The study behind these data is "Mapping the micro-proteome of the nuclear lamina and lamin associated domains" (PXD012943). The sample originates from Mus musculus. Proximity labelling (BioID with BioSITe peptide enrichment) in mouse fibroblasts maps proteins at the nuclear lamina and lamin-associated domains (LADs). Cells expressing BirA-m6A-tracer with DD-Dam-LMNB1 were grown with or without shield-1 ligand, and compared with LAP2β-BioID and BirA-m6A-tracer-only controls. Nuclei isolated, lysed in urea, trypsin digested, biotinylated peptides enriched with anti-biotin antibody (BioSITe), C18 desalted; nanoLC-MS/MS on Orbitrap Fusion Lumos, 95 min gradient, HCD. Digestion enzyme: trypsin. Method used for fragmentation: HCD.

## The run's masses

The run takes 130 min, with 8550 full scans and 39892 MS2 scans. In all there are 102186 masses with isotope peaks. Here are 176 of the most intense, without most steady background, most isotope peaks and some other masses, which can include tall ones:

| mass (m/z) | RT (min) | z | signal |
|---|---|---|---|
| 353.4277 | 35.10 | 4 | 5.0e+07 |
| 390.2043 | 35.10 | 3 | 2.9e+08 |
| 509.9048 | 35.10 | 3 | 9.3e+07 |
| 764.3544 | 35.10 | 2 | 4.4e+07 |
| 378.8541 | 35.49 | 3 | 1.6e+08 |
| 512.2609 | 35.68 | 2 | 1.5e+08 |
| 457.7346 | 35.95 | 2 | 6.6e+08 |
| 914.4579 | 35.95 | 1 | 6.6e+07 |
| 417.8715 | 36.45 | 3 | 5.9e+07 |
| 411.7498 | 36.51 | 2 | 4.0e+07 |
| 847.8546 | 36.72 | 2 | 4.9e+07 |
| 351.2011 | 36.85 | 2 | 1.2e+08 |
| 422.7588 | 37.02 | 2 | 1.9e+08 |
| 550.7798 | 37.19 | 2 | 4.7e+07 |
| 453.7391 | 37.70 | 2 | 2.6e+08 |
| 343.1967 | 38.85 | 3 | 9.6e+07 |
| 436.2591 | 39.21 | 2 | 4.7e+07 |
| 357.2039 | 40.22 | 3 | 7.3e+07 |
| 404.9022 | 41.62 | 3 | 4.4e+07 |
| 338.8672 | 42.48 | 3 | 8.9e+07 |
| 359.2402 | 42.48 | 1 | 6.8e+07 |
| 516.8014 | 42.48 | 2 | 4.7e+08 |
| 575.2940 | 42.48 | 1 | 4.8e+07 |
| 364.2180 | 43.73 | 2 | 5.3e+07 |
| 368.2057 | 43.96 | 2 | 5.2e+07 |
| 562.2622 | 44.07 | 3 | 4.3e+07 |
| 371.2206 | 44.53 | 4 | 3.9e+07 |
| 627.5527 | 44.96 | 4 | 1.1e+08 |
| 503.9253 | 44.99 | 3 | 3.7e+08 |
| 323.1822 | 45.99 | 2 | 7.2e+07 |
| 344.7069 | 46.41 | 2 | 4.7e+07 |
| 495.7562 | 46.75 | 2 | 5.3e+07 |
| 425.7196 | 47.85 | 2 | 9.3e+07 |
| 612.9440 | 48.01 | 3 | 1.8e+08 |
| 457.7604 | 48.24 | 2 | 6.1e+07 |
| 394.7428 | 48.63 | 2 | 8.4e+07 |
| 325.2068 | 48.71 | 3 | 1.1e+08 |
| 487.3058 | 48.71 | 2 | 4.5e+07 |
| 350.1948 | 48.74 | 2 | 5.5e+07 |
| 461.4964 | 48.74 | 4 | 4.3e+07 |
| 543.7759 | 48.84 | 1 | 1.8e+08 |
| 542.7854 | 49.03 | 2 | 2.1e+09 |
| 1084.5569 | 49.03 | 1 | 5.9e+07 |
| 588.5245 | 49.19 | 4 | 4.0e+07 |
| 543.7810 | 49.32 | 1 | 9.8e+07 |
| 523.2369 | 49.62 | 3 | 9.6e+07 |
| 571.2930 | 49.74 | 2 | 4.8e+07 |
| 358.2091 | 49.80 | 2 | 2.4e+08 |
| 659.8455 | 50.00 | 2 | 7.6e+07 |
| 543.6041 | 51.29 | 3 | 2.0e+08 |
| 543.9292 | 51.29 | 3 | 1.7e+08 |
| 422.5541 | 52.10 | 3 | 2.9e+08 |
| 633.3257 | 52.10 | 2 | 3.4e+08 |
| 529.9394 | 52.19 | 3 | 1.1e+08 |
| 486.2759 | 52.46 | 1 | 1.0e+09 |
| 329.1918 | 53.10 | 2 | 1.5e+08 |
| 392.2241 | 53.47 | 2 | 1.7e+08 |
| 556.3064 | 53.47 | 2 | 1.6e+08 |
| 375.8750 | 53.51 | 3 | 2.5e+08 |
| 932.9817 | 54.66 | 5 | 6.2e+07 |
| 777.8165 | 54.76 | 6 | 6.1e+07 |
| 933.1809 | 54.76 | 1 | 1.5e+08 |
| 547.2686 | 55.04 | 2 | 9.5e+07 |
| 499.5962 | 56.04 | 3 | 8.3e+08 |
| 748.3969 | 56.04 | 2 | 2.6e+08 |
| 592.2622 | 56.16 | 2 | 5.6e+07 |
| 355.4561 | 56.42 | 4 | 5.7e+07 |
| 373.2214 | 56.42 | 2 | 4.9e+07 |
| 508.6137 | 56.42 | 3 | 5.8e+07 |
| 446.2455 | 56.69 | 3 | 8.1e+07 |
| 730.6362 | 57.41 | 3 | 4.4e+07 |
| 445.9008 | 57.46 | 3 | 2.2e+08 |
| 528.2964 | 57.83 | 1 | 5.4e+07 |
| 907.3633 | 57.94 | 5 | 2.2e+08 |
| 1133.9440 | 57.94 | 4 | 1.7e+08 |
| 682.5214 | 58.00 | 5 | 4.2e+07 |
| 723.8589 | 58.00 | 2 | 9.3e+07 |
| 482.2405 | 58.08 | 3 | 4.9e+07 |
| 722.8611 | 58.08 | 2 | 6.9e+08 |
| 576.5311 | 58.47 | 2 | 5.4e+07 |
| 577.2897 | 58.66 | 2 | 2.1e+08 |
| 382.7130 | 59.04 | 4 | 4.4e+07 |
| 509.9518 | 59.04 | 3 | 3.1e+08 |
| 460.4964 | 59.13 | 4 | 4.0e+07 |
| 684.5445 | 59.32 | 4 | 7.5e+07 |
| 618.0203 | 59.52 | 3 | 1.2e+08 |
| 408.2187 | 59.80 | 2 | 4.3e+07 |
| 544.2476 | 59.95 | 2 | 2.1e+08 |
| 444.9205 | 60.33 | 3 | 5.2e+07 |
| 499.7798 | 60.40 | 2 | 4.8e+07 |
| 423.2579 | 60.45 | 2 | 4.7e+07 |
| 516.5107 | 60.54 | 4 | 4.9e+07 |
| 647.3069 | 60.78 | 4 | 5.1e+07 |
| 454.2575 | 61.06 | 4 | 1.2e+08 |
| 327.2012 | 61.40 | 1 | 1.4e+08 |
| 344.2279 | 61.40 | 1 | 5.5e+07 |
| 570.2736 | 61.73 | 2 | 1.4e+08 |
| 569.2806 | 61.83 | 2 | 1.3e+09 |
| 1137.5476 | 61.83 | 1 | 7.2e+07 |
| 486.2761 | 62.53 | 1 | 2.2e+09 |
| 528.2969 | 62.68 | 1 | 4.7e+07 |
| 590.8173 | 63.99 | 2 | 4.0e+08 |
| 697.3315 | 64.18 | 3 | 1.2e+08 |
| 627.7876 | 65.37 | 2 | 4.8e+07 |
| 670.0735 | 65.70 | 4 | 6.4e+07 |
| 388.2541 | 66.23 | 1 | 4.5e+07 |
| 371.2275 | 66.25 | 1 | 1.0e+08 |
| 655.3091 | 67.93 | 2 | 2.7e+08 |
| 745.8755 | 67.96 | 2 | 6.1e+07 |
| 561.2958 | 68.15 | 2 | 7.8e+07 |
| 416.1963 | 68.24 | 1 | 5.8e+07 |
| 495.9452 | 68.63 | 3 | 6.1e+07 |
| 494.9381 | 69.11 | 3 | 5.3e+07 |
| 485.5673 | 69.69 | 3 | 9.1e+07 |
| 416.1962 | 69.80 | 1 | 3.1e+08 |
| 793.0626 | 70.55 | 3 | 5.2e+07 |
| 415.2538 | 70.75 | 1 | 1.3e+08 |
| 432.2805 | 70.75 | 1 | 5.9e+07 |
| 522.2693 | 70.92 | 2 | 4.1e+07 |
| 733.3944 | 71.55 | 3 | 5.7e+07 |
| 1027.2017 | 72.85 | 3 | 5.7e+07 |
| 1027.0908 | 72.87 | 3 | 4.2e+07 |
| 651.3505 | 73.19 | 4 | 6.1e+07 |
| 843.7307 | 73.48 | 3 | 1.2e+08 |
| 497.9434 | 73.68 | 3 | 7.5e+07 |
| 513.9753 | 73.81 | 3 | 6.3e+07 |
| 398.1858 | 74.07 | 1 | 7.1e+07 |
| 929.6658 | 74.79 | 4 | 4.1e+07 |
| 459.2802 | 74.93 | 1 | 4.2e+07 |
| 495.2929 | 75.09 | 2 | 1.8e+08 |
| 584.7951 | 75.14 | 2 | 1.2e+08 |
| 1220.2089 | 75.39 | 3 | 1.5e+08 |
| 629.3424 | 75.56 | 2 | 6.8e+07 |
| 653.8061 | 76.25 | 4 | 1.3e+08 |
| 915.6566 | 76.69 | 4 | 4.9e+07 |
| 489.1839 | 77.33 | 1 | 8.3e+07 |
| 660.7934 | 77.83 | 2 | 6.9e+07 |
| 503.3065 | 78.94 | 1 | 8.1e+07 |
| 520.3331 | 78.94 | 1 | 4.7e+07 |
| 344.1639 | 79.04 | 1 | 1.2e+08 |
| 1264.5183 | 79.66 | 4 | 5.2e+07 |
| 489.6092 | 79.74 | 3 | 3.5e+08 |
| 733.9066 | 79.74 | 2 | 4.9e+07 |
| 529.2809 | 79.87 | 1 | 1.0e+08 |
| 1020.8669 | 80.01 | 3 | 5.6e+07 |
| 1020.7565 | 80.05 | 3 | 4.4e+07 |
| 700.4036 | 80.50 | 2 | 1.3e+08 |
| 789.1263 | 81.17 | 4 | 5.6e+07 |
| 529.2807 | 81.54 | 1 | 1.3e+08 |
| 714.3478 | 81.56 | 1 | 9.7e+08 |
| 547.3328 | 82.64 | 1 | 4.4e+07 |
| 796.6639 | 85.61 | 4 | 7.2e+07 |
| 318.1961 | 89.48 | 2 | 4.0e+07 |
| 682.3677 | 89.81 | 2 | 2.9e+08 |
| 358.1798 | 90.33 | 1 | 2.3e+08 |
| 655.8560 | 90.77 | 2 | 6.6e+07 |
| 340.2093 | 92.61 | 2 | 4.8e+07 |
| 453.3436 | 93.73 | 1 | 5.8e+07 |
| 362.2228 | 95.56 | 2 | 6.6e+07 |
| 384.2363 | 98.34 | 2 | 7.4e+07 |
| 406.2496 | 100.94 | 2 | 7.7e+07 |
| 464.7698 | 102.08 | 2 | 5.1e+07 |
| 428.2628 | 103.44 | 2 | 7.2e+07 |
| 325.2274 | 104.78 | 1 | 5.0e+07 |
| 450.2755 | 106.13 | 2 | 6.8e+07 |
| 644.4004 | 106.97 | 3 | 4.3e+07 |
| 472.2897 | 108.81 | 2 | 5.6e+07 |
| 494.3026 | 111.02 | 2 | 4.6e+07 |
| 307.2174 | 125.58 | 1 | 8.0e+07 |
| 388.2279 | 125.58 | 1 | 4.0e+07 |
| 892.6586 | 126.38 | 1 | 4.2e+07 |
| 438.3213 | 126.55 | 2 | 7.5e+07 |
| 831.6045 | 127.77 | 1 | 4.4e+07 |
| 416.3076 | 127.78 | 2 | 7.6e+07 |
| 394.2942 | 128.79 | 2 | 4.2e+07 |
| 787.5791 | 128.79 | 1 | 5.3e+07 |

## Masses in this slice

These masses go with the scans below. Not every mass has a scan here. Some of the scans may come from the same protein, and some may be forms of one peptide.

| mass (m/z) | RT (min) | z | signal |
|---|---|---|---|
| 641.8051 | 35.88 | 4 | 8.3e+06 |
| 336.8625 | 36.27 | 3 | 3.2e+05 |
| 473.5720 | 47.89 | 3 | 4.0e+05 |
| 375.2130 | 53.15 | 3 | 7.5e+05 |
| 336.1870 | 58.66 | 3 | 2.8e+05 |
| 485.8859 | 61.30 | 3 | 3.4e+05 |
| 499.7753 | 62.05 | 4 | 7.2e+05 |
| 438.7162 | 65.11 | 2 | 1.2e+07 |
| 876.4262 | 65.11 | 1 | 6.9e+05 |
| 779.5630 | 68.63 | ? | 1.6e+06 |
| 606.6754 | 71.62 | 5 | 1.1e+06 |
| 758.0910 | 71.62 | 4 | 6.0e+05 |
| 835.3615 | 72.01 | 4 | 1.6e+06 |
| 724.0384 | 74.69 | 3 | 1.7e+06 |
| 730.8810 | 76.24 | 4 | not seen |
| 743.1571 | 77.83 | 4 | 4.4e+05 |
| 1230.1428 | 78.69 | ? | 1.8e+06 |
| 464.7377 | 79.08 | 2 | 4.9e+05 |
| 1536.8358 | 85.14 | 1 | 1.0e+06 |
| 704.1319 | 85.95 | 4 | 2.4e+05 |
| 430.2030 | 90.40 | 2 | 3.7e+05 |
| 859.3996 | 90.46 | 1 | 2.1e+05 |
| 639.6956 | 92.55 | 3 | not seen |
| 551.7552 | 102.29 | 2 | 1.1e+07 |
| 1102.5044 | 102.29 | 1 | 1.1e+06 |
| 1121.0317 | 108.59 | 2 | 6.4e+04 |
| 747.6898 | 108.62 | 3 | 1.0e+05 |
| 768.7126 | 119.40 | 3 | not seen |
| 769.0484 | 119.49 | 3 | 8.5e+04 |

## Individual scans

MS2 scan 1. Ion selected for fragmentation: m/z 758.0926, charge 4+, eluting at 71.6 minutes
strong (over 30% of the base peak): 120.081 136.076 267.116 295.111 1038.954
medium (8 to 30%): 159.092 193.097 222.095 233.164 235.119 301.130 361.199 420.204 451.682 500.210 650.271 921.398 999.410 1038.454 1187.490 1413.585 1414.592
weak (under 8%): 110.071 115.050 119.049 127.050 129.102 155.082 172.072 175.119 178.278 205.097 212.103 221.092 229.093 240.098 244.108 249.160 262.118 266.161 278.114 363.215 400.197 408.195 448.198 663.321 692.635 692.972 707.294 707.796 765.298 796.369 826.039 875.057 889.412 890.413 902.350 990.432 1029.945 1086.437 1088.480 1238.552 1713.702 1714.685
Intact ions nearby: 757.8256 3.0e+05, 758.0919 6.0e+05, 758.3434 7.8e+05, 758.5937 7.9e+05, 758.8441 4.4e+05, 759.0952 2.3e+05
Peak assignments: 175.119 -> y1, 361.199 -> y2, 650.271 -> y4, 765.298 -> y5, 902.350 -> y6, 451.682 -> y6++, 999.410 -> y7, 500.210 -> y7++, 1086.437 -> y8, 1187.490 -> y9, 1413.585 -> y11, 707.294 -> y11++, 1713.702 -> y14, 921.398 -> y15++, 1038.454 -> y17++, 692.635 -> y17+++, 295.111 -> b2, 408.195 -> b3, 1029.945 -> y17-NH3++, 267.116 -> a2, 115.050 -> internal GG, 205.097 -> internal FG, 212.103 -> internal NP, 235.119 -> internal PH, 244.108 -> internal GW, 262.118 -> internal FGG, 266.161 -> internal HK, 301.130 -> internal GGW, 363.215 -> internal PHK, 400.197 -> internal GGWV, 448.198 -> internal FGGW, 663.321 -> internal PHKGEN, 110.071 -> imm. H, 120.081 -> imm. F, 136.076 -> imm. Y, 159.092 -> imm. W, 692.972 -> y17+++ isotope, 707.796 -> y11++ isotope, 1038.954 -> y17++ isotope, 1414.592 -> y11 isotope
Sequences that fit:
1. MYIFGGWVPHKGENPETSPHDC(cam)EWR (confidence 0.99)
From: Host cell factor 2 (Hcfc2, Q9D968)

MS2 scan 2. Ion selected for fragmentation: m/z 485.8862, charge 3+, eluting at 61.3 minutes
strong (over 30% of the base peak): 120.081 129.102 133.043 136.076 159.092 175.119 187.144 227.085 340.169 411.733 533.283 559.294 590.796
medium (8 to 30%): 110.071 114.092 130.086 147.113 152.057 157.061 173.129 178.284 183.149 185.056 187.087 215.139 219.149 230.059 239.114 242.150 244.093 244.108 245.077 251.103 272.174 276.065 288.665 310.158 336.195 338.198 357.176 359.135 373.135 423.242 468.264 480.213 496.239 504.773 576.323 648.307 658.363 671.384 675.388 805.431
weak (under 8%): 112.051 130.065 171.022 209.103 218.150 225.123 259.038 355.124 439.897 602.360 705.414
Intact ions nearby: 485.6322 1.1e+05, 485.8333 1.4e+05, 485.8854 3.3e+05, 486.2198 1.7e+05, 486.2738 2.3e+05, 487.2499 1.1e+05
Peak assignments: 175.119 -> y1, 576.323 -> y5, 288.665 -> y5++, 675.388 -> y6, 338.198 -> y6++, 411.733 -> y7++, 504.773 -> y8++, 533.283 -> y9++, 590.796 -> y10++, 648.307 -> y11++, 276.065 -> b2, 559.294 -> y5-NH3, 658.363 -> y6-NH3, 805.431 -> y7-NH3, 133.043 -> a1, 480.213 -> precursor-NH3+++, 244.108 -> internal GW, 359.135 -> internal DGW, 120.081 -> imm. F, 159.092 -> imm. W
Sequences that fit:
1. C(cam)DDGWFVGTSRR (confidence 0.99)
From: Sorbin and SH3 domain-containing protein 2 (Sorbs2, Q3UTJ2) (or a close relative)

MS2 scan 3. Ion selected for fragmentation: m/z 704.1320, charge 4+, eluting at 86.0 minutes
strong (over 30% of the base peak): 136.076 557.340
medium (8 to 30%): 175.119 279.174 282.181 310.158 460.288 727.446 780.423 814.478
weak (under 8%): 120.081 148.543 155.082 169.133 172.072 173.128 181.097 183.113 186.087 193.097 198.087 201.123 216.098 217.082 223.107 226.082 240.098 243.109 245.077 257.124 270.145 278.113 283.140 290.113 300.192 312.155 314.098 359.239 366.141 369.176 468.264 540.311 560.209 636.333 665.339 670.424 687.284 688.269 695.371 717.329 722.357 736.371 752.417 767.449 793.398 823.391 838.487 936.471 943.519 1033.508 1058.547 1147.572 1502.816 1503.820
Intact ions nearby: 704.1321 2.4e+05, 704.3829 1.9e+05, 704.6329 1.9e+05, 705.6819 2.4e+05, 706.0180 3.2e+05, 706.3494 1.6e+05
Peak assignments: 175.119 -> y1, 359.239 -> y3, 460.288 -> y4, 557.340 -> y5, 279.174 -> y5++, 670.424 -> y6, 727.446 -> y7, 814.478 -> y8, 943.519 -> y9, 1058.547 -> y10, 201.123 -> b2, 300.192 -> b3, 767.449 -> b5, 838.487 -> b6, 695.371 -> b11++, 1502.816 -> b12, 780.423 -> b13++, 540.311 -> y5-NH3, 183.113 -> b2-H2O, 282.181 -> b3-H2O, 173.128 -> a2, 155.082 -> internal PG, 217.082 -> internal ES, 245.077 -> internal DE, 270.145 -> internal PTA, 312.155 -> internal PVD, 369.176 -> internal GPVD, 468.264 -> internal IK(bio), 665.339 -> internal PHYPGI, 136.076 -> imm. Y, 1503.820 -> b12 isotope
Sequences that fit:
1. VTVIK(bio)APHYPGIGPVDESGIPTAIR (confidence 0.90)
From: Sorbin and SH3 domain-containing protein 2 (Sorbs2, Q3UTJ2)

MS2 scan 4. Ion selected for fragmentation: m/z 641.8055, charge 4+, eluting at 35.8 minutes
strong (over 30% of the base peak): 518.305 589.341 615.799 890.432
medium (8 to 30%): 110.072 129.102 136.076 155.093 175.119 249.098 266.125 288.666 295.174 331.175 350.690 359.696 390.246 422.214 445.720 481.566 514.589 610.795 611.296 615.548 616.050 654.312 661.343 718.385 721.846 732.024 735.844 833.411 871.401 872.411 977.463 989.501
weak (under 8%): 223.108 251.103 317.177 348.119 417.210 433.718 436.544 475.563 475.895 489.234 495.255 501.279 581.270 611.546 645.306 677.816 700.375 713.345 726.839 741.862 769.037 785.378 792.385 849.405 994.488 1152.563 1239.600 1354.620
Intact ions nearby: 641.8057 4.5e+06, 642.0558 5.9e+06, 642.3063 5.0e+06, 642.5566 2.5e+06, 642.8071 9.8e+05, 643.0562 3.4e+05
Peak assignments: no assignments
Sequences that fit: unassigned

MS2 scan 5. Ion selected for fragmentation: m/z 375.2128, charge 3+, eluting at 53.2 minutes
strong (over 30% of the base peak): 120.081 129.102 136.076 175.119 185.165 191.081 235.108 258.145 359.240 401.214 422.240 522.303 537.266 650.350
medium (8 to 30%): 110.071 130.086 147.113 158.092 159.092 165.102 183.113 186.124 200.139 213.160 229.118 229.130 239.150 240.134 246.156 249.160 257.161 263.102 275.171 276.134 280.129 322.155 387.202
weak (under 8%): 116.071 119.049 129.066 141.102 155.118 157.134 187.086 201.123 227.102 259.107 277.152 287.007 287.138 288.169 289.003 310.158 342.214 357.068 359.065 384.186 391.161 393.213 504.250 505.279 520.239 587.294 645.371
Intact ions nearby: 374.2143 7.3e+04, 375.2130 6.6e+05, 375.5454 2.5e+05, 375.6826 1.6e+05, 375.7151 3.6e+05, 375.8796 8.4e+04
Peak assignments: 175.119 -> y1, 246.156 -> y2, 359.240 -> y3, 258.145 -> b2, 158.092 -> y1-NH3, 229.130 -> y2-NH3, 342.214 -> y3-NH3, 240.134 -> b2-H2O, 393.213 -> a3, 136.076 -> imm. Y
Sequences that fit:
1. KEYSRTLAR (confidence 0.98)
From: Partner and localizer of BRCA2 (Palb2, Q3U0P1)

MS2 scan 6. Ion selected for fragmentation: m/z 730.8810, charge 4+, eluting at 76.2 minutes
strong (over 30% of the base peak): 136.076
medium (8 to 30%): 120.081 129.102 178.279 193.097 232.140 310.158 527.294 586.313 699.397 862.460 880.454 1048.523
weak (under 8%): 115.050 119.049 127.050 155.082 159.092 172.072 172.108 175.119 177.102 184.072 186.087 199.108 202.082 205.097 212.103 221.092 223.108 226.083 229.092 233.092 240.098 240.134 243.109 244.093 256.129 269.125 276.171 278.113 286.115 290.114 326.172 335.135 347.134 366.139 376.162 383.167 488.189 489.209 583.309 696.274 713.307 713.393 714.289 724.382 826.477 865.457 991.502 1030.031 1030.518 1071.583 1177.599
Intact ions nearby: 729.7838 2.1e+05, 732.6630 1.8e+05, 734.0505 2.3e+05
Peak assignments: 175.119 -> y1, 232.140 -> y2, 586.313 -> y3, 699.397 -> y4, 862.460 -> y5, 991.502 -> y6, 1048.523 -> y7, 583.309 -> b5, 724.382 -> b13++, 880.454 -> b17++, 1030.031 -> b20++, 1030.518 -> y7-H2O, 240.134 -> b2-H2O, 256.129 -> internal PSA, 326.172 -> internal PLD, 136.076 -> imm. Y
Sequences that fit:
1. KEPLDPSQRPLGEPSAGLGEYLK(bio)GR (confidence 0.40)
From: Chromobox protein homolog 8 (Cbx8, Q9QXV1), if the peptide is right

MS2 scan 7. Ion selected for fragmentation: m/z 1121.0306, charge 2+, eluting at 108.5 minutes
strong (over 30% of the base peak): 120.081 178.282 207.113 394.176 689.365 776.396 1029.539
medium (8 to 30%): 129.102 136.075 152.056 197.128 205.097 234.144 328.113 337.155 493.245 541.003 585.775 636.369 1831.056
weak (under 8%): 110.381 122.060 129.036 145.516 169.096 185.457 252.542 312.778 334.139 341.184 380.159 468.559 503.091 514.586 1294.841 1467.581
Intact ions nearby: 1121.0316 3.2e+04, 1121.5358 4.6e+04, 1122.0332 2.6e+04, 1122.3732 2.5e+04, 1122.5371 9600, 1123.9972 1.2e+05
Peak assignments: 234.144 -> y2, 394.176 -> y3, 493.245 -> y4, 689.365 -> y6, 776.396 -> y7, 1029.539 -> y10, 129.102 -> y1-H2O, 207.113 -> a2, 197.128 -> internal PV, 205.097 -> internal FG, 328.113 -> internal PDD, 334.139 -> internal GFE, 341.184 -> internal PGVS, 120.081 -> imm. F
Sequences that fit:
1. SFFGFEGPDDLPGVSPVVC(cam)SK (confidence 0.90)
From: Sororin (Cdca5, Q9CPY3)

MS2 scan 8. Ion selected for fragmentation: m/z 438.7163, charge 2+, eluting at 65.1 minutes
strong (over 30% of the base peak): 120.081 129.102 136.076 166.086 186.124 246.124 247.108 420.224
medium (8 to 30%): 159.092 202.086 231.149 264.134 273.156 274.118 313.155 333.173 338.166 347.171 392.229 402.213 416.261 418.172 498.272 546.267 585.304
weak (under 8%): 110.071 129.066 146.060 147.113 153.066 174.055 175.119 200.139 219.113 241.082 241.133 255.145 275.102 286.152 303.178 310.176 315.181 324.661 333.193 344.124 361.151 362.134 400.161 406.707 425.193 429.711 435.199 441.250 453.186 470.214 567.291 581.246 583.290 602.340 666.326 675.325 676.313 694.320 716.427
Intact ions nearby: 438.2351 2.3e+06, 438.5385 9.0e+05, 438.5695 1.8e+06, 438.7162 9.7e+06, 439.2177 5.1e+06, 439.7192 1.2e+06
Peak assignments: 166.086 -> y1, 313.155 -> y2, 441.250 -> y3, 498.272 -> y4, 585.304 -> y5, 567.291 -> y5-H2O, 274.118 -> b2-H2O, 275.102 -> b2-NH3, 361.151 -> b3-H2O, 362.134 -> b3-NH3, 418.172 -> b4-H2O, 546.267 -> b5-H2O, 694.320 -> b6-NH3, 347.171 -> b6-H2O++, 264.134 -> a2, 429.711 -> precursor-H2O++, 255.145 -> internal SGK-H2O, 273.156 -> internal SGK, 333.193 -> internal GKF, 420.224 -> internal SGKF, 120.081 -> imm. F, 136.076 -> imm. Y
Sequences that fit:
1. QYSGKFF (confidence 0.99)
From: Heterogeneous nuclear ribonucleoprotein K (Hnrnpk, P61979)

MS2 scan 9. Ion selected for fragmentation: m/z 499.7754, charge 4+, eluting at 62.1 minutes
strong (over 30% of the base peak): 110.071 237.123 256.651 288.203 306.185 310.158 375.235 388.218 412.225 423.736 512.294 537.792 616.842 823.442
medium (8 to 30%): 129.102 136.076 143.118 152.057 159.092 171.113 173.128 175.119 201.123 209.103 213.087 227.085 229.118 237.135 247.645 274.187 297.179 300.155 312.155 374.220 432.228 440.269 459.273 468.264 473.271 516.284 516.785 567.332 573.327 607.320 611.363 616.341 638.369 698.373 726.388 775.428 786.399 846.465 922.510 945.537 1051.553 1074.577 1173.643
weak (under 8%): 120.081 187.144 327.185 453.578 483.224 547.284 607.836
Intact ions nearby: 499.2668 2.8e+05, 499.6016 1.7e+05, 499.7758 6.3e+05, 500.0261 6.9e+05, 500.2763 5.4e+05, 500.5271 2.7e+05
Peak assignments: no assignments
Sequences that fit: no confident match

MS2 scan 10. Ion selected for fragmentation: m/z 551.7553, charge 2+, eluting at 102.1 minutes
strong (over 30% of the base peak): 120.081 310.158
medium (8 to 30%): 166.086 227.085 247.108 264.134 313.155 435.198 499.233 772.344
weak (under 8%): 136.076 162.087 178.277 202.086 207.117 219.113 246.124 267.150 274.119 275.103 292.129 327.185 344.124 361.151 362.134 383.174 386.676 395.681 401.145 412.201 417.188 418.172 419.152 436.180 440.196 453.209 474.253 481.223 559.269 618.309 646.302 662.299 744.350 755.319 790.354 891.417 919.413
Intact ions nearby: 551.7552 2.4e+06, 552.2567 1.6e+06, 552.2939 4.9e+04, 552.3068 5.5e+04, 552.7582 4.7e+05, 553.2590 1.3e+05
Peak assignments: 166.086 -> y1, 313.155 -> y2, 292.129 -> b2, 436.180 -> b4, 790.354 -> b5, 395.681 -> b5++, 274.119 -> b2-H2O, 275.103 -> b2-NH3, 361.151 -> b3-H2O, 362.134 -> b3-NH3, 418.172 -> b4-H2O, 419.152 -> b4-NH3, 772.344 -> b5-H2O, 386.676 -> b5-H2O++, 919.413 -> b6-H2O, 264.134 -> a2, 412.201 -> internal GK(bio), 481.223 -> internal SGK(bio)-H2O, 499.233 -> internal SGK(bio), 559.269 -> internal GK(bio)F, 646.302 -> internal SGK(bio)F, 662.299 -> internal YSGK(bio), 120.081 -> imm. F, 136.076 -> imm. Y
Sequences that fit:
1. QYSGK(bio)FF (confidence 0.90)
From: Heterogeneous nuclear ribonucleoprotein K (Hnrnpk, P61979)

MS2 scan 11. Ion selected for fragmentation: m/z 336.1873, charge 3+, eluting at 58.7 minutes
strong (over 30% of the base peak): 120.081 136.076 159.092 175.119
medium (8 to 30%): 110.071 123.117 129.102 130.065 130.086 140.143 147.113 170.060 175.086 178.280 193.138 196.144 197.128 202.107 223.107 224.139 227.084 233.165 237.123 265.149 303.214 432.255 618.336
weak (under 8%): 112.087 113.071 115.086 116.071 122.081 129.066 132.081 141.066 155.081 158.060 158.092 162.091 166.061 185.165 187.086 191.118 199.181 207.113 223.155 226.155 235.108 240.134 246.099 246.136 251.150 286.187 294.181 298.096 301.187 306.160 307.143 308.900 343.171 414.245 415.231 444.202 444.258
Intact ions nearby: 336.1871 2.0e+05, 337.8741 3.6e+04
Peak assignments: 175.119 -> y1, 303.214 -> y2, 432.255 -> y3, 618.336 -> y4, 158.092 -> y1-NH3, 286.187 -> y2-NH3, 414.245 -> y3-H2O, 415.231 -> y3-NH3, 224.139 -> b2-H2O, 112.087 -> imm. R-NH3, 120.081 -> imm. F, 159.092 -> imm. W
Sequences that fit:
1. QLFWEKR (confidence 0.98)
From: Methyl-CpG-binding domain protein 2 (Mbd2, Q9Z2E1)

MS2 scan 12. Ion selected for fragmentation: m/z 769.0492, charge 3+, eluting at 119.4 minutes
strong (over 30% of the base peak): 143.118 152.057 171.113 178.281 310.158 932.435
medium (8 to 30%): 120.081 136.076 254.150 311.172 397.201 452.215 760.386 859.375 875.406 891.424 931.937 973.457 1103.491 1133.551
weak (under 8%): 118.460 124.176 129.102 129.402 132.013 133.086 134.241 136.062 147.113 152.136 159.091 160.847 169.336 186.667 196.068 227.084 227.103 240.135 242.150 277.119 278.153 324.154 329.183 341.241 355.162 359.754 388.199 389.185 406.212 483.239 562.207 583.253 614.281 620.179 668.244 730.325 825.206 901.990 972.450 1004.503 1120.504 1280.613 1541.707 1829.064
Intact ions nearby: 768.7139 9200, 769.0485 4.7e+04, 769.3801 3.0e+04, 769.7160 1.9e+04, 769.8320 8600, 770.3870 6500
Peak assignments: 147.113 -> y1, 278.153 -> y2, 406.212 -> y3, 760.386 -> y4, 891.424 -> y5, 1004.503 -> y6, 1133.551 -> y7, 1280.613 -> y8, 931.937 -> y13++, 171.113 -> b2, 242.150 -> b3, 329.183 -> b4, 129.102 -> y1-H2O, 388.199 -> y3-H2O, 389.185 -> y3-NH3, 311.172 -> b4-H2O, 143.118 -> a2, 324.154 -> internal PPE, 355.162 -> internal PEQ, 452.215 -> internal PPEQ, 583.253 -> internal PPEQM, 614.281 -> internal MK(bio)Q, 730.325 -> internal PPEQMF, 120.081 -> imm. F, 932.435 -> y13++ isotope
Sequences that fit:
1. AVASLPPEQMFELMK(bio)QMK via the M+1 peak (confidence 0.90)
From: Cleavage stimulation factor subunit 2 (Cstf2, Q8BIQ5) (or a close relative)

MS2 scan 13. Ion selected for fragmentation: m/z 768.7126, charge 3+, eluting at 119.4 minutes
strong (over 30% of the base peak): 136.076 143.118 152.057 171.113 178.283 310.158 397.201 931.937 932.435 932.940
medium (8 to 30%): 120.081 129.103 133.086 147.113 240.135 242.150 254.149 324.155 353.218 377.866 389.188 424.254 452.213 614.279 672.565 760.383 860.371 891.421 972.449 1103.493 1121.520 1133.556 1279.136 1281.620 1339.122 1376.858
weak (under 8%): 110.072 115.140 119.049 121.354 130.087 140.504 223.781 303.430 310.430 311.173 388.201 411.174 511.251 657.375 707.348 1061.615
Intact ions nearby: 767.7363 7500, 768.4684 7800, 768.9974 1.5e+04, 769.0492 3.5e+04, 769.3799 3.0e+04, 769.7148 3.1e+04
Peak assignments: 147.113 -> y1, 760.383 -> y4, 891.421 -> y5, 1133.556 -> y7, 931.937 -> y13++, 171.113 -> b2, 242.150 -> b3, 129.103 -> y1-H2O, 130.087 -> y1-NH3, 388.201 -> y3-H2O, 389.188 -> y3-NH3, 311.173 -> b4-H2O, 424.254 -> b5-H2O, 143.118 -> a2, 324.155 -> internal PPE, 452.213 -> internal PPEQ, 614.279 -> internal MK(bio)Q, 120.081 -> imm. F, 932.435 -> y13++ isotope, 932.940 -> y13++ 2nd isotope
Sequences that fit:
1. AVASLPPEQMFELMK(bio)QMK (confidence 0.35)
From: Cleavage stimulation factor subunit 2 (Cstf2, Q8BIQ5) (or a close relative), if the peptide is right

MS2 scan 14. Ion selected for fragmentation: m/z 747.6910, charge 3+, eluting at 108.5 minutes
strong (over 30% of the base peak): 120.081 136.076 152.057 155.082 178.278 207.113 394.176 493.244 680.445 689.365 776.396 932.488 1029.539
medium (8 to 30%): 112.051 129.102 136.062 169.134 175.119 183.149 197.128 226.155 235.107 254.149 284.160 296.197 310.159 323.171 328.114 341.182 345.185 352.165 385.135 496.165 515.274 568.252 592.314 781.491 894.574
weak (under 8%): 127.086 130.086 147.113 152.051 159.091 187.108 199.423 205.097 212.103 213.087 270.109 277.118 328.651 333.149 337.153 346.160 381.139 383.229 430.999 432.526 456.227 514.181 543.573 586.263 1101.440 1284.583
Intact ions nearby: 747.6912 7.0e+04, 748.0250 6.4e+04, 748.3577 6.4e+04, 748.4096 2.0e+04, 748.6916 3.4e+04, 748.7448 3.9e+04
Same neutral mass as scan 7, in a different charge state and at about the same time. The peaks in common include scan 7's y3, y4, y6, y7 and y10.
Peak assignments: 147.113 -> y1, 394.176 -> y3, 493.244 -> y4, 592.314 -> y5, 689.365 -> y6, 345.185 -> y6++, 776.396 -> y7, 932.488 -> y9, 1029.539 -> y10, 515.274 -> y10++, 235.107 -> b2, 586.263 -> b5, 129.102 -> y1-H2O, 130.086 -> y1-NH3, 568.252 -> b5-H2O, 207.113 -> a2, 127.086 -> internal GP-CO, 155.082 -> internal GP, 169.134 -> internal PV-CO, 187.108 -> internal VS, 197.128 -> internal PV, 205.097 -> internal FG, 213.087 -> internal PD, 254.149 -> internal PGV, 270.109 -> internal GPD, 277.118 -> internal FE, 284.160 -> internal VSP, 296.197 -> internal PVV, 328.114 -> internal PDD, 341.182 -> internal PGVS, 352.165 -> internal FFG, 383.229 -> internal VSPV, 385.135 -> internal GPDD, 456.227 -> internal PVVC(cam), 120.081 -> imm. F
Sequences that fit:
1. SFFGFEGPDDLPGVSPVVC(cam)SK (confidence 0.99)
From: Sororin (Cdca5, Q9CPY3)

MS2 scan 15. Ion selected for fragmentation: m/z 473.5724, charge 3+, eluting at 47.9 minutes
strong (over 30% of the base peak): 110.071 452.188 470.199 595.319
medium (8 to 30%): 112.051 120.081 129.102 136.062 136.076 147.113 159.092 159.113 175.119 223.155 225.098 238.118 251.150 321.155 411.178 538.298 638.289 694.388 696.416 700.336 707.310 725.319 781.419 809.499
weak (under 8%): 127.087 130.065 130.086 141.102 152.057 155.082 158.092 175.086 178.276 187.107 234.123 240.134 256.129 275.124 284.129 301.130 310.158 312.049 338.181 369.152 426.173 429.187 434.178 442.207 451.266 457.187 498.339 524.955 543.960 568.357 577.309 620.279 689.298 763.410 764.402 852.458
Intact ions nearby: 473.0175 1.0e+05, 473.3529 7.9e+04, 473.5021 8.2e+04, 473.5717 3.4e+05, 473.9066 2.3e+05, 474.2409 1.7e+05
Peak assignments: 175.119 -> y1, 338.181 -> y2, 451.266 -> y3, 538.298 -> y4, 595.319 -> y5, 694.388 -> y6, 781.419 -> y7, 852.458 -> y8, 225.098 -> b2, 369.152 -> b4, 470.199 -> b5, 284.129 -> b6++, 638.289 -> b7, 725.319 -> b8, 158.092 -> y1-NH3, 321.155 -> y2-NH3, 577.309 -> y5-H2O, 763.410 -> y7-H2O, 452.188 -> b5-H2O, 275.124 -> b6-H2O++, 620.279 -> b7-H2O, 707.310 -> b8-H2O, 442.207 -> a5, 159.113 -> internal SV-CO, 187.107 -> internal SV, 238.118 -> internal GTP-H2O, 256.129 -> internal GTP, 110.071 -> imm. H, 136.076 -> imm. Y
Sequences that fit:
1. HSSGTPASVGSLYR (confidence 0.99)
From: Chromobox protein homolog 8 (Cbx8, Q9QXV1)

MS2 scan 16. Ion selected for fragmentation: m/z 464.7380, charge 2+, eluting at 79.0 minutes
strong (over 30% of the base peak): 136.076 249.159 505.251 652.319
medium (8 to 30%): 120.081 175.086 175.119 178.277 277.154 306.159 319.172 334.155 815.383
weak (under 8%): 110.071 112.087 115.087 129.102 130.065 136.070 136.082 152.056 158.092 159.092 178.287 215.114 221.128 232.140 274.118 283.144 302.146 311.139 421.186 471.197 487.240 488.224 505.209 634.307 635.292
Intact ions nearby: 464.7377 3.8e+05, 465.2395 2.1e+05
Peak assignments: 175.119 -> y1, 232.140 -> y2, 319.172 -> y3, 505.251 -> y4, 652.319 -> y5, 815.383 -> y6, 277.154 -> b2, 158.092 -> y1-NH3, 215.114 -> y2-NH3, 302.146 -> y3-NH3, 487.240 -> y4-H2O, 488.224 -> y4-NH3, 634.307 -> y5-H2O, 635.292 -> y5-NH3, 249.159 -> a2, 274.118 -> internal WS, 283.144 -> internal YF-CO, 306.159 -> internal FW-CO, 311.139 -> internal YF, 334.155 -> internal FW, 421.186 -> internal FWS, 112.087 -> imm. R-NH3, 120.081 -> imm. F, 136.076 -> imm. Y, 159.092 -> imm. W
Sequences that fit:
1. LYFWSGR (confidence 0.99)
From: Host cell factor 2 (Hcfc2, Q9D968)

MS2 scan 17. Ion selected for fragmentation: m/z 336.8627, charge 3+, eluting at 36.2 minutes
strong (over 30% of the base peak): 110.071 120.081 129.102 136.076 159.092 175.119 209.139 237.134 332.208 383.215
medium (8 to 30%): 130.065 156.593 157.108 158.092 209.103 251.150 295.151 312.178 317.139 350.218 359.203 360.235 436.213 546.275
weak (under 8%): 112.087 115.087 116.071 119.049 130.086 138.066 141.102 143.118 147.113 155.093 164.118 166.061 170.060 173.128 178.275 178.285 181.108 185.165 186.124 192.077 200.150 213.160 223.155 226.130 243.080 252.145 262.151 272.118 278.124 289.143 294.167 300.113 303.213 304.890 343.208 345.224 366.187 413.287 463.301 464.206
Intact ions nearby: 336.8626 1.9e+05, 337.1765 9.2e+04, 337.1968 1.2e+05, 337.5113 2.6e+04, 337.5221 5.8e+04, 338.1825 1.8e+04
Peak assignments: 175.119 -> y1, 312.178 -> y2, 156.593 -> y2++, 383.215 -> y3, 546.275 -> y4, 237.134 -> b2, 350.218 -> b3, 463.301 -> b4, 157.108 -> y1-H2O, 158.092 -> y1-NH3, 294.167 -> y2-H2O, 295.151 -> y2-NH3, 366.187 -> y3-NH3, 332.208 -> b3-H2O, 209.139 -> a2, 181.108 -> internal AH-CO, 185.165 -> internal VL-CO, 209.103 -> internal AH, 213.160 -> internal VL, 110.071 -> imm. H, 112.087 -> imm. R-NH3, 136.076 -> imm. Y
Sequences that fit:
1. HVLLYAHR (confidence 0.99)
From: Galectin-8 (Lgals8, Q9JL15)

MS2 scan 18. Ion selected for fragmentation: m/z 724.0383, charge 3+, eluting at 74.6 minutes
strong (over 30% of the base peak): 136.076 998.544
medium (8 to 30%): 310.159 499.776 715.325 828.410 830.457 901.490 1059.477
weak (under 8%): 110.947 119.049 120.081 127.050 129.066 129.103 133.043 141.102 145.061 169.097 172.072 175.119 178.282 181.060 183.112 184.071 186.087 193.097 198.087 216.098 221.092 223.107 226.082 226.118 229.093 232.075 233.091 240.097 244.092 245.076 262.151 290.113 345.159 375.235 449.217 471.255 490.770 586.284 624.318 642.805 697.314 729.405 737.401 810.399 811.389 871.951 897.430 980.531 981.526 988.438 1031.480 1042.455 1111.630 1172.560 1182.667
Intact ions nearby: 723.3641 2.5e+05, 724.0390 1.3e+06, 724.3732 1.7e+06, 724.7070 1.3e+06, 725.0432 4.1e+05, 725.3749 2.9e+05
Peak assignments: 175.119 -> y1, 262.151 -> y2, 375.235 -> y3, 729.405 -> y4, 830.457 -> y5, 901.490 -> y6, 998.544 -> y7, 499.776 -> y7++, 1111.630 -> y8, 1182.667 -> y9, 471.255 -> b4, 586.284 -> b5, 715.325 -> b6, 828.410 -> b7, 988.438 -> b8, 1059.477 -> b9, 1172.560 -> b10, 980.531 -> y7-H2O, 981.526 -> y7-NH3, 490.770 -> y7-H2O++, 226.118 -> b2-NH3, 697.314 -> b6-H2O, 810.399 -> b7-H2O, 811.389 -> b7-NH3, 1042.455 -> b9-NH3, 1031.480 -> a9, 141.102 -> internal PA-CO, 169.097 -> internal PA, 216.098 -> internal NE-CO, 226.082 -> internal NE-H2O, 232.075 -> internal C(cam)A, 244.092 -> internal NE, 245.076 -> internal DE, 345.159 -> internal IC(cam)A, 624.318 -> internal PATK(bio), 737.401 -> internal PATK(bio)I, 133.043 -> imm. C(cam)
Sequences that fit:
1. KNEVDEIC(cam)ALPATK(bio)ISR (confidence 0.90)
From: Host cell factor 2 (Hcfc2, Q9D968)

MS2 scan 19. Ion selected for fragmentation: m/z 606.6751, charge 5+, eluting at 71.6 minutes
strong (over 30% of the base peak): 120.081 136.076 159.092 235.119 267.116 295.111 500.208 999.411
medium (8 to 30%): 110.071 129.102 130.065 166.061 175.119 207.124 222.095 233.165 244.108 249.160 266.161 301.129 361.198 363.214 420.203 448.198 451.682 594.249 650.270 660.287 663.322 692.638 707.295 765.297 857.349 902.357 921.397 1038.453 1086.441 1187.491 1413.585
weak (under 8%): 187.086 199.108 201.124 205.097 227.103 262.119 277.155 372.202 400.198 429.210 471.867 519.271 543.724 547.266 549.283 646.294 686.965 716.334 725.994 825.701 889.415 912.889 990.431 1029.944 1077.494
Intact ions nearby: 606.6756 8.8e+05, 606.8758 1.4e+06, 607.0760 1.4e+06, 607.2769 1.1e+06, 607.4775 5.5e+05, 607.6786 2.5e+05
Same neutral mass as scan 1, in a different charge state and at about the same time. Recurring here: that scan's y7++, y8, y9, y11, y11++, y15++, y17++ and y17+++.
Peak assignments: 175.119 -> y1, 361.198 -> y2, 650.270 -> y4, 765.297 -> y5, 902.357 -> y6, 451.682 -> y6++, 999.411 -> y7, 500.208 -> y7++, 1086.441 -> y8, 543.724 -> y8++, 1187.491 -> y9, 594.249 -> y9++, 1413.585 -> y11, 707.295 -> y11++, 471.867 -> y11+++, 857.349 -> y14++, 921.397 -> y15++, 660.287 -> y16+++, 1038.453 -> y17++, 692.638 -> y17+++, 825.701 -> y21+++, 295.111 -> b2, 912.889 -> y15-NH3++, 1029.944 -> y17-NH3++, 267.116 -> a2, 199.108 -> internal PE-CO, 205.097 -> internal FG, 207.124 -> internal PH-CO, 227.103 -> internal PE, 235.119 -> internal PH, 244.108 -> internal GW, 249.160 -> internal YI-CO, 262.119 -> internal FGG, 266.161 -> internal HK, 277.155 -> internal YI, 301.129 -> internal GGW, 363.214 -> internal PHK, 400.198 -> internal GGWV, 429.210 -> internal KGEN, 448.198 -> internal FGGW, 663.322 -> internal PHKGEN, 110.071 -> imm. H, 120.081 -> imm. F, 136.076 -> imm. Y, 159.092 -> imm. W
Sequences that fit:
1. MYIFGGWVPHKGENPETSPHDC(cam)EWR (confidence 0.99)
From: Host cell factor 2 (Hcfc2, Q9D968)

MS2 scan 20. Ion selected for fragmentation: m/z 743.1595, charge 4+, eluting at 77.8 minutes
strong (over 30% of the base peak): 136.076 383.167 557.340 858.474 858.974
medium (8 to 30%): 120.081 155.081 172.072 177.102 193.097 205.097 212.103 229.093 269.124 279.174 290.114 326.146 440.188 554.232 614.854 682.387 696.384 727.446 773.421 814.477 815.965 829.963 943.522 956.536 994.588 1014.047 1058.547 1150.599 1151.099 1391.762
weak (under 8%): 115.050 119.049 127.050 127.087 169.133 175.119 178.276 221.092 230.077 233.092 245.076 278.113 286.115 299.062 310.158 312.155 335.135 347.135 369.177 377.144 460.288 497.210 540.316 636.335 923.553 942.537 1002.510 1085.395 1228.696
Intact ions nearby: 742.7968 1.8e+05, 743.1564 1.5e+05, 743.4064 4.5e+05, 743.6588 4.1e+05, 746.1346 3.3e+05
Against scan 3, this peptide measures about 156.11 Da heavier. Shared peaks include that scan's y1, y4, y5, y5++, y7, y8, y9 and y10. Moved by the same mass, divided by the ion's charge: scan 3's b5 to 923.553 (b6 here), b6 to 994.588 (b7 here), b11++ to 773.421 (b12++ here), b13++ to 858.474 (b14++ here).
Peak assignments: 175.119 -> y1, 460.288 -> y4, 557.340 -> y5, 279.174 -> y5++, 727.446 -> y7, 814.477 -> y8, 943.522 -> y9, 1058.547 -> y10, 923.553 -> b6, 994.588 -> b7, 1228.696 -> b9, 614.854 -> b9++, 1391.762 -> b10, 696.384 -> b10++, 773.421 -> b12++, 829.963 -> b13++, 858.474 -> b14++, 956.536 -> b16++, 1014.047 -> b17++, 1150.599 -> b20++, 540.316 -> y5-NH3, 120.081 -> b2-NH3++, 127.087 -> internal PG-CO, 155.081 -> internal PG, 245.076 -> internal DE, 312.155 -> internal PVD, 369.177 -> internal GPVD, 136.076 -> imm. Y, 858.974 -> b14++ isotope, 1151.099 -> b20++ isotope
Sequences that fit:
1. RVTVIK(bio)APHYPGIGPVDESGIPTAIR (confidence 0.85)
From: Sorbin and SH3 domain-containing protein 2 (Sorbs2, Q3UTJ2)

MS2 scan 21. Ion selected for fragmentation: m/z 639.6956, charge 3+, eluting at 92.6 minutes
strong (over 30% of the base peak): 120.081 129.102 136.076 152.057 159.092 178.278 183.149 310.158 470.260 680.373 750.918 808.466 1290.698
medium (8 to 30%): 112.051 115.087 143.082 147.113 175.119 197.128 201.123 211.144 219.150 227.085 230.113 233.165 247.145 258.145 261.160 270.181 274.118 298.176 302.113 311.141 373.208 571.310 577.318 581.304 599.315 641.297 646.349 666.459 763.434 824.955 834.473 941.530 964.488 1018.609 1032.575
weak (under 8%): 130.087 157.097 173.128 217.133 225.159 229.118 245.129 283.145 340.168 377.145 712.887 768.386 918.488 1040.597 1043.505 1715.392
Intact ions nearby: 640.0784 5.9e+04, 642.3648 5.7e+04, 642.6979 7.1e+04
Peak assignments: 147.113 -> y1, 373.208 -> y3, 470.260 -> y4, 571.310 -> y5, 941.530 -> y8, 1040.597 -> y9, 1290.698 -> y11, 750.918 -> y13++, 157.097 -> b2, 270.181 -> b3, 130.087 -> y1-NH3, 258.145 -> y2-H2O, 129.102 -> a2, 298.176 -> internal PIS, 120.081 -> imm. F, 136.076 -> imm. Y
Sequences that fit:
1. VGIFPISYVEKLTPPEK (confidence 0.99)
From: Sorbin and SH3 domain-containing protein 2 (Sorbs2, Q3UTJ2)
Probable second peptide in the scan: AAIDWFDGKEFSGNPIKVSFATR/4 at m/z 639.83, with 143.082 -> b2, 175.119 -> y1, 581.304 -> y5, 680.373 -> y6, 808.466 -> y7, 1018.609 -> y9

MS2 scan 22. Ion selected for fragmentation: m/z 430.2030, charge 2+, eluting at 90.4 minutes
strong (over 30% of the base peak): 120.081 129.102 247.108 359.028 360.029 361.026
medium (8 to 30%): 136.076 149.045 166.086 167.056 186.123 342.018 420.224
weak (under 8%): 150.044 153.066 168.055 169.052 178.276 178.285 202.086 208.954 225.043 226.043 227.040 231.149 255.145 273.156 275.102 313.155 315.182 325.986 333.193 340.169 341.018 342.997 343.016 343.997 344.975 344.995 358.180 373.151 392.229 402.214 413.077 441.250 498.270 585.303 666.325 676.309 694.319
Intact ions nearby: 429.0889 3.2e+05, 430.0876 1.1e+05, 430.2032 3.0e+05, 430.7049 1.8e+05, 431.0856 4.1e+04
Relative to scan 8, the neutral mass is about 17.03 Da lighter. The peaks in common include scan 8's y1, y2, y3, y4 and y5.
Peak assignments: 166.086 -> y1, 313.155 -> y2, 441.250 -> y3, 498.270 -> y4, 585.303 -> y5, 275.102 -> b2, 694.319 -> b6, 676.309 -> b6-H2O, 247.108 -> a2, 666.325 -> a6, 255.145 -> internal SGK-H2O, 273.156 -> internal SGK, 333.193 -> internal GKF, 420.224 -> internal SGKF, 120.081 -> imm. F, 136.076 -> imm. Y
Sequences that fit:
1. (pyro)-QYSGKFF (confidence 0.99)
From: Heterogeneous nuclear ribonucleoprotein K (Hnrnpk, P61979)

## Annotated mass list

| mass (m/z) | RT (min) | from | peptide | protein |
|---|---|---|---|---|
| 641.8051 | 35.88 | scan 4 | unknown | - |
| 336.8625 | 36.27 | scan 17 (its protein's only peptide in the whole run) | HVLLYAHR | Lgals8 (rests on one peptide) |
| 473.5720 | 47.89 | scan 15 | HSSGTPASVGSLYR | Cbx8 |
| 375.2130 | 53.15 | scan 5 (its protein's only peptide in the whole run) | KEYSRTLAR | Palb2 (rests on one peptide) |
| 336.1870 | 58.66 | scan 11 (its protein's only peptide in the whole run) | QLFWEKR | Mbd2 (rests on one peptide) |
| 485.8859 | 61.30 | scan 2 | C(cam)DDGWFVGTSRR | Sorbs2 (or a close relative) |
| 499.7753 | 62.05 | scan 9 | unknown | - |
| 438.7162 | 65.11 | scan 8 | QYSGKFF | Hnrnpk |
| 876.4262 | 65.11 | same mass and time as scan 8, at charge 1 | QYSGKFF | Hnrnpk |
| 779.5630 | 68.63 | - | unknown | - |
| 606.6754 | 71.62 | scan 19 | MYIFGGWVPHKGENPETSPHDC(cam)EWR | Hcfc2 |
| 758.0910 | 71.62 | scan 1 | MYIFGGWVPHKGENPETSPHDC(cam)EWR | Hcfc2 |
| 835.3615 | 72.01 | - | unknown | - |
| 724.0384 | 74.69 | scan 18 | KNEVDEIC(cam)ALPATK(bio)ISR | Hcfc2 |
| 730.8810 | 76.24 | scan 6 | KEPLDPSQRPLGEPSAGLGEYLK(bio)GR (only a guess) | Cbx8, if the peptide is right |
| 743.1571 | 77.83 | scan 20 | RVTVIK(bio)APHYPGIGPVDESGIPTAIR | Sorbs2 |
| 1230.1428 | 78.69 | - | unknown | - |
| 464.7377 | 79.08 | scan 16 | LYFWSGR | Hcfc2 |
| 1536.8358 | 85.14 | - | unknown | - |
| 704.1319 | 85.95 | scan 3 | VTVIK(bio)APHYPGIGPVDESGIPTAIR | Sorbs2 |
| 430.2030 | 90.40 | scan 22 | (pyro)-QYSGKFF | Hnrnpk |
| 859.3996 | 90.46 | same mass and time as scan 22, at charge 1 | (pyro)-QYSGKFF | Hnrnpk |
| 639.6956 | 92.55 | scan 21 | VGIFPISYVEKLTPPEK | Sorbs2 |
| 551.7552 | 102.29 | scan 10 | QYSGK(bio)FF | Hnrnpk |
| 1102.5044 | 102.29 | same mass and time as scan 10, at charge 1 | QYSGK(bio)FF | Hnrnpk |
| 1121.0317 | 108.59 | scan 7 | SFFGFEGPDDLPGVSPVVC(cam)SK | Cdca5 |
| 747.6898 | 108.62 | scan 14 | SFFGFEGPDDLPGVSPVVC(cam)SK | Cdca5 |
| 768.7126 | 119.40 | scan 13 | AVASLPPEQMFELMK(bio)QMK (only a guess) | Cstf2 (or a close relative), if the peptide is right |
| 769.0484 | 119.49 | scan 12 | AVASLPPEQMFELMK(bio)QMK via the M+1 peak | Cstf2 (or a close relative) |

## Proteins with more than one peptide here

- Scans 1, 16, 18 and 19: 3 peptides of Host cell factor 2 (Hcfc2, Q9D968). These scans cover residues 257-281, 327-333 and 484-500 of its 722 residues.
- Scans 2, 3, 20 and 21: 4 peptides of Sorbin and SH3 domain-containing protein 2 (Sorbs2, Q3UTJ2). These scans cover residues 163-188, 989-1005 and 1154-1165 of its 1180 residues. 1 of the peptides could also come from a close relative.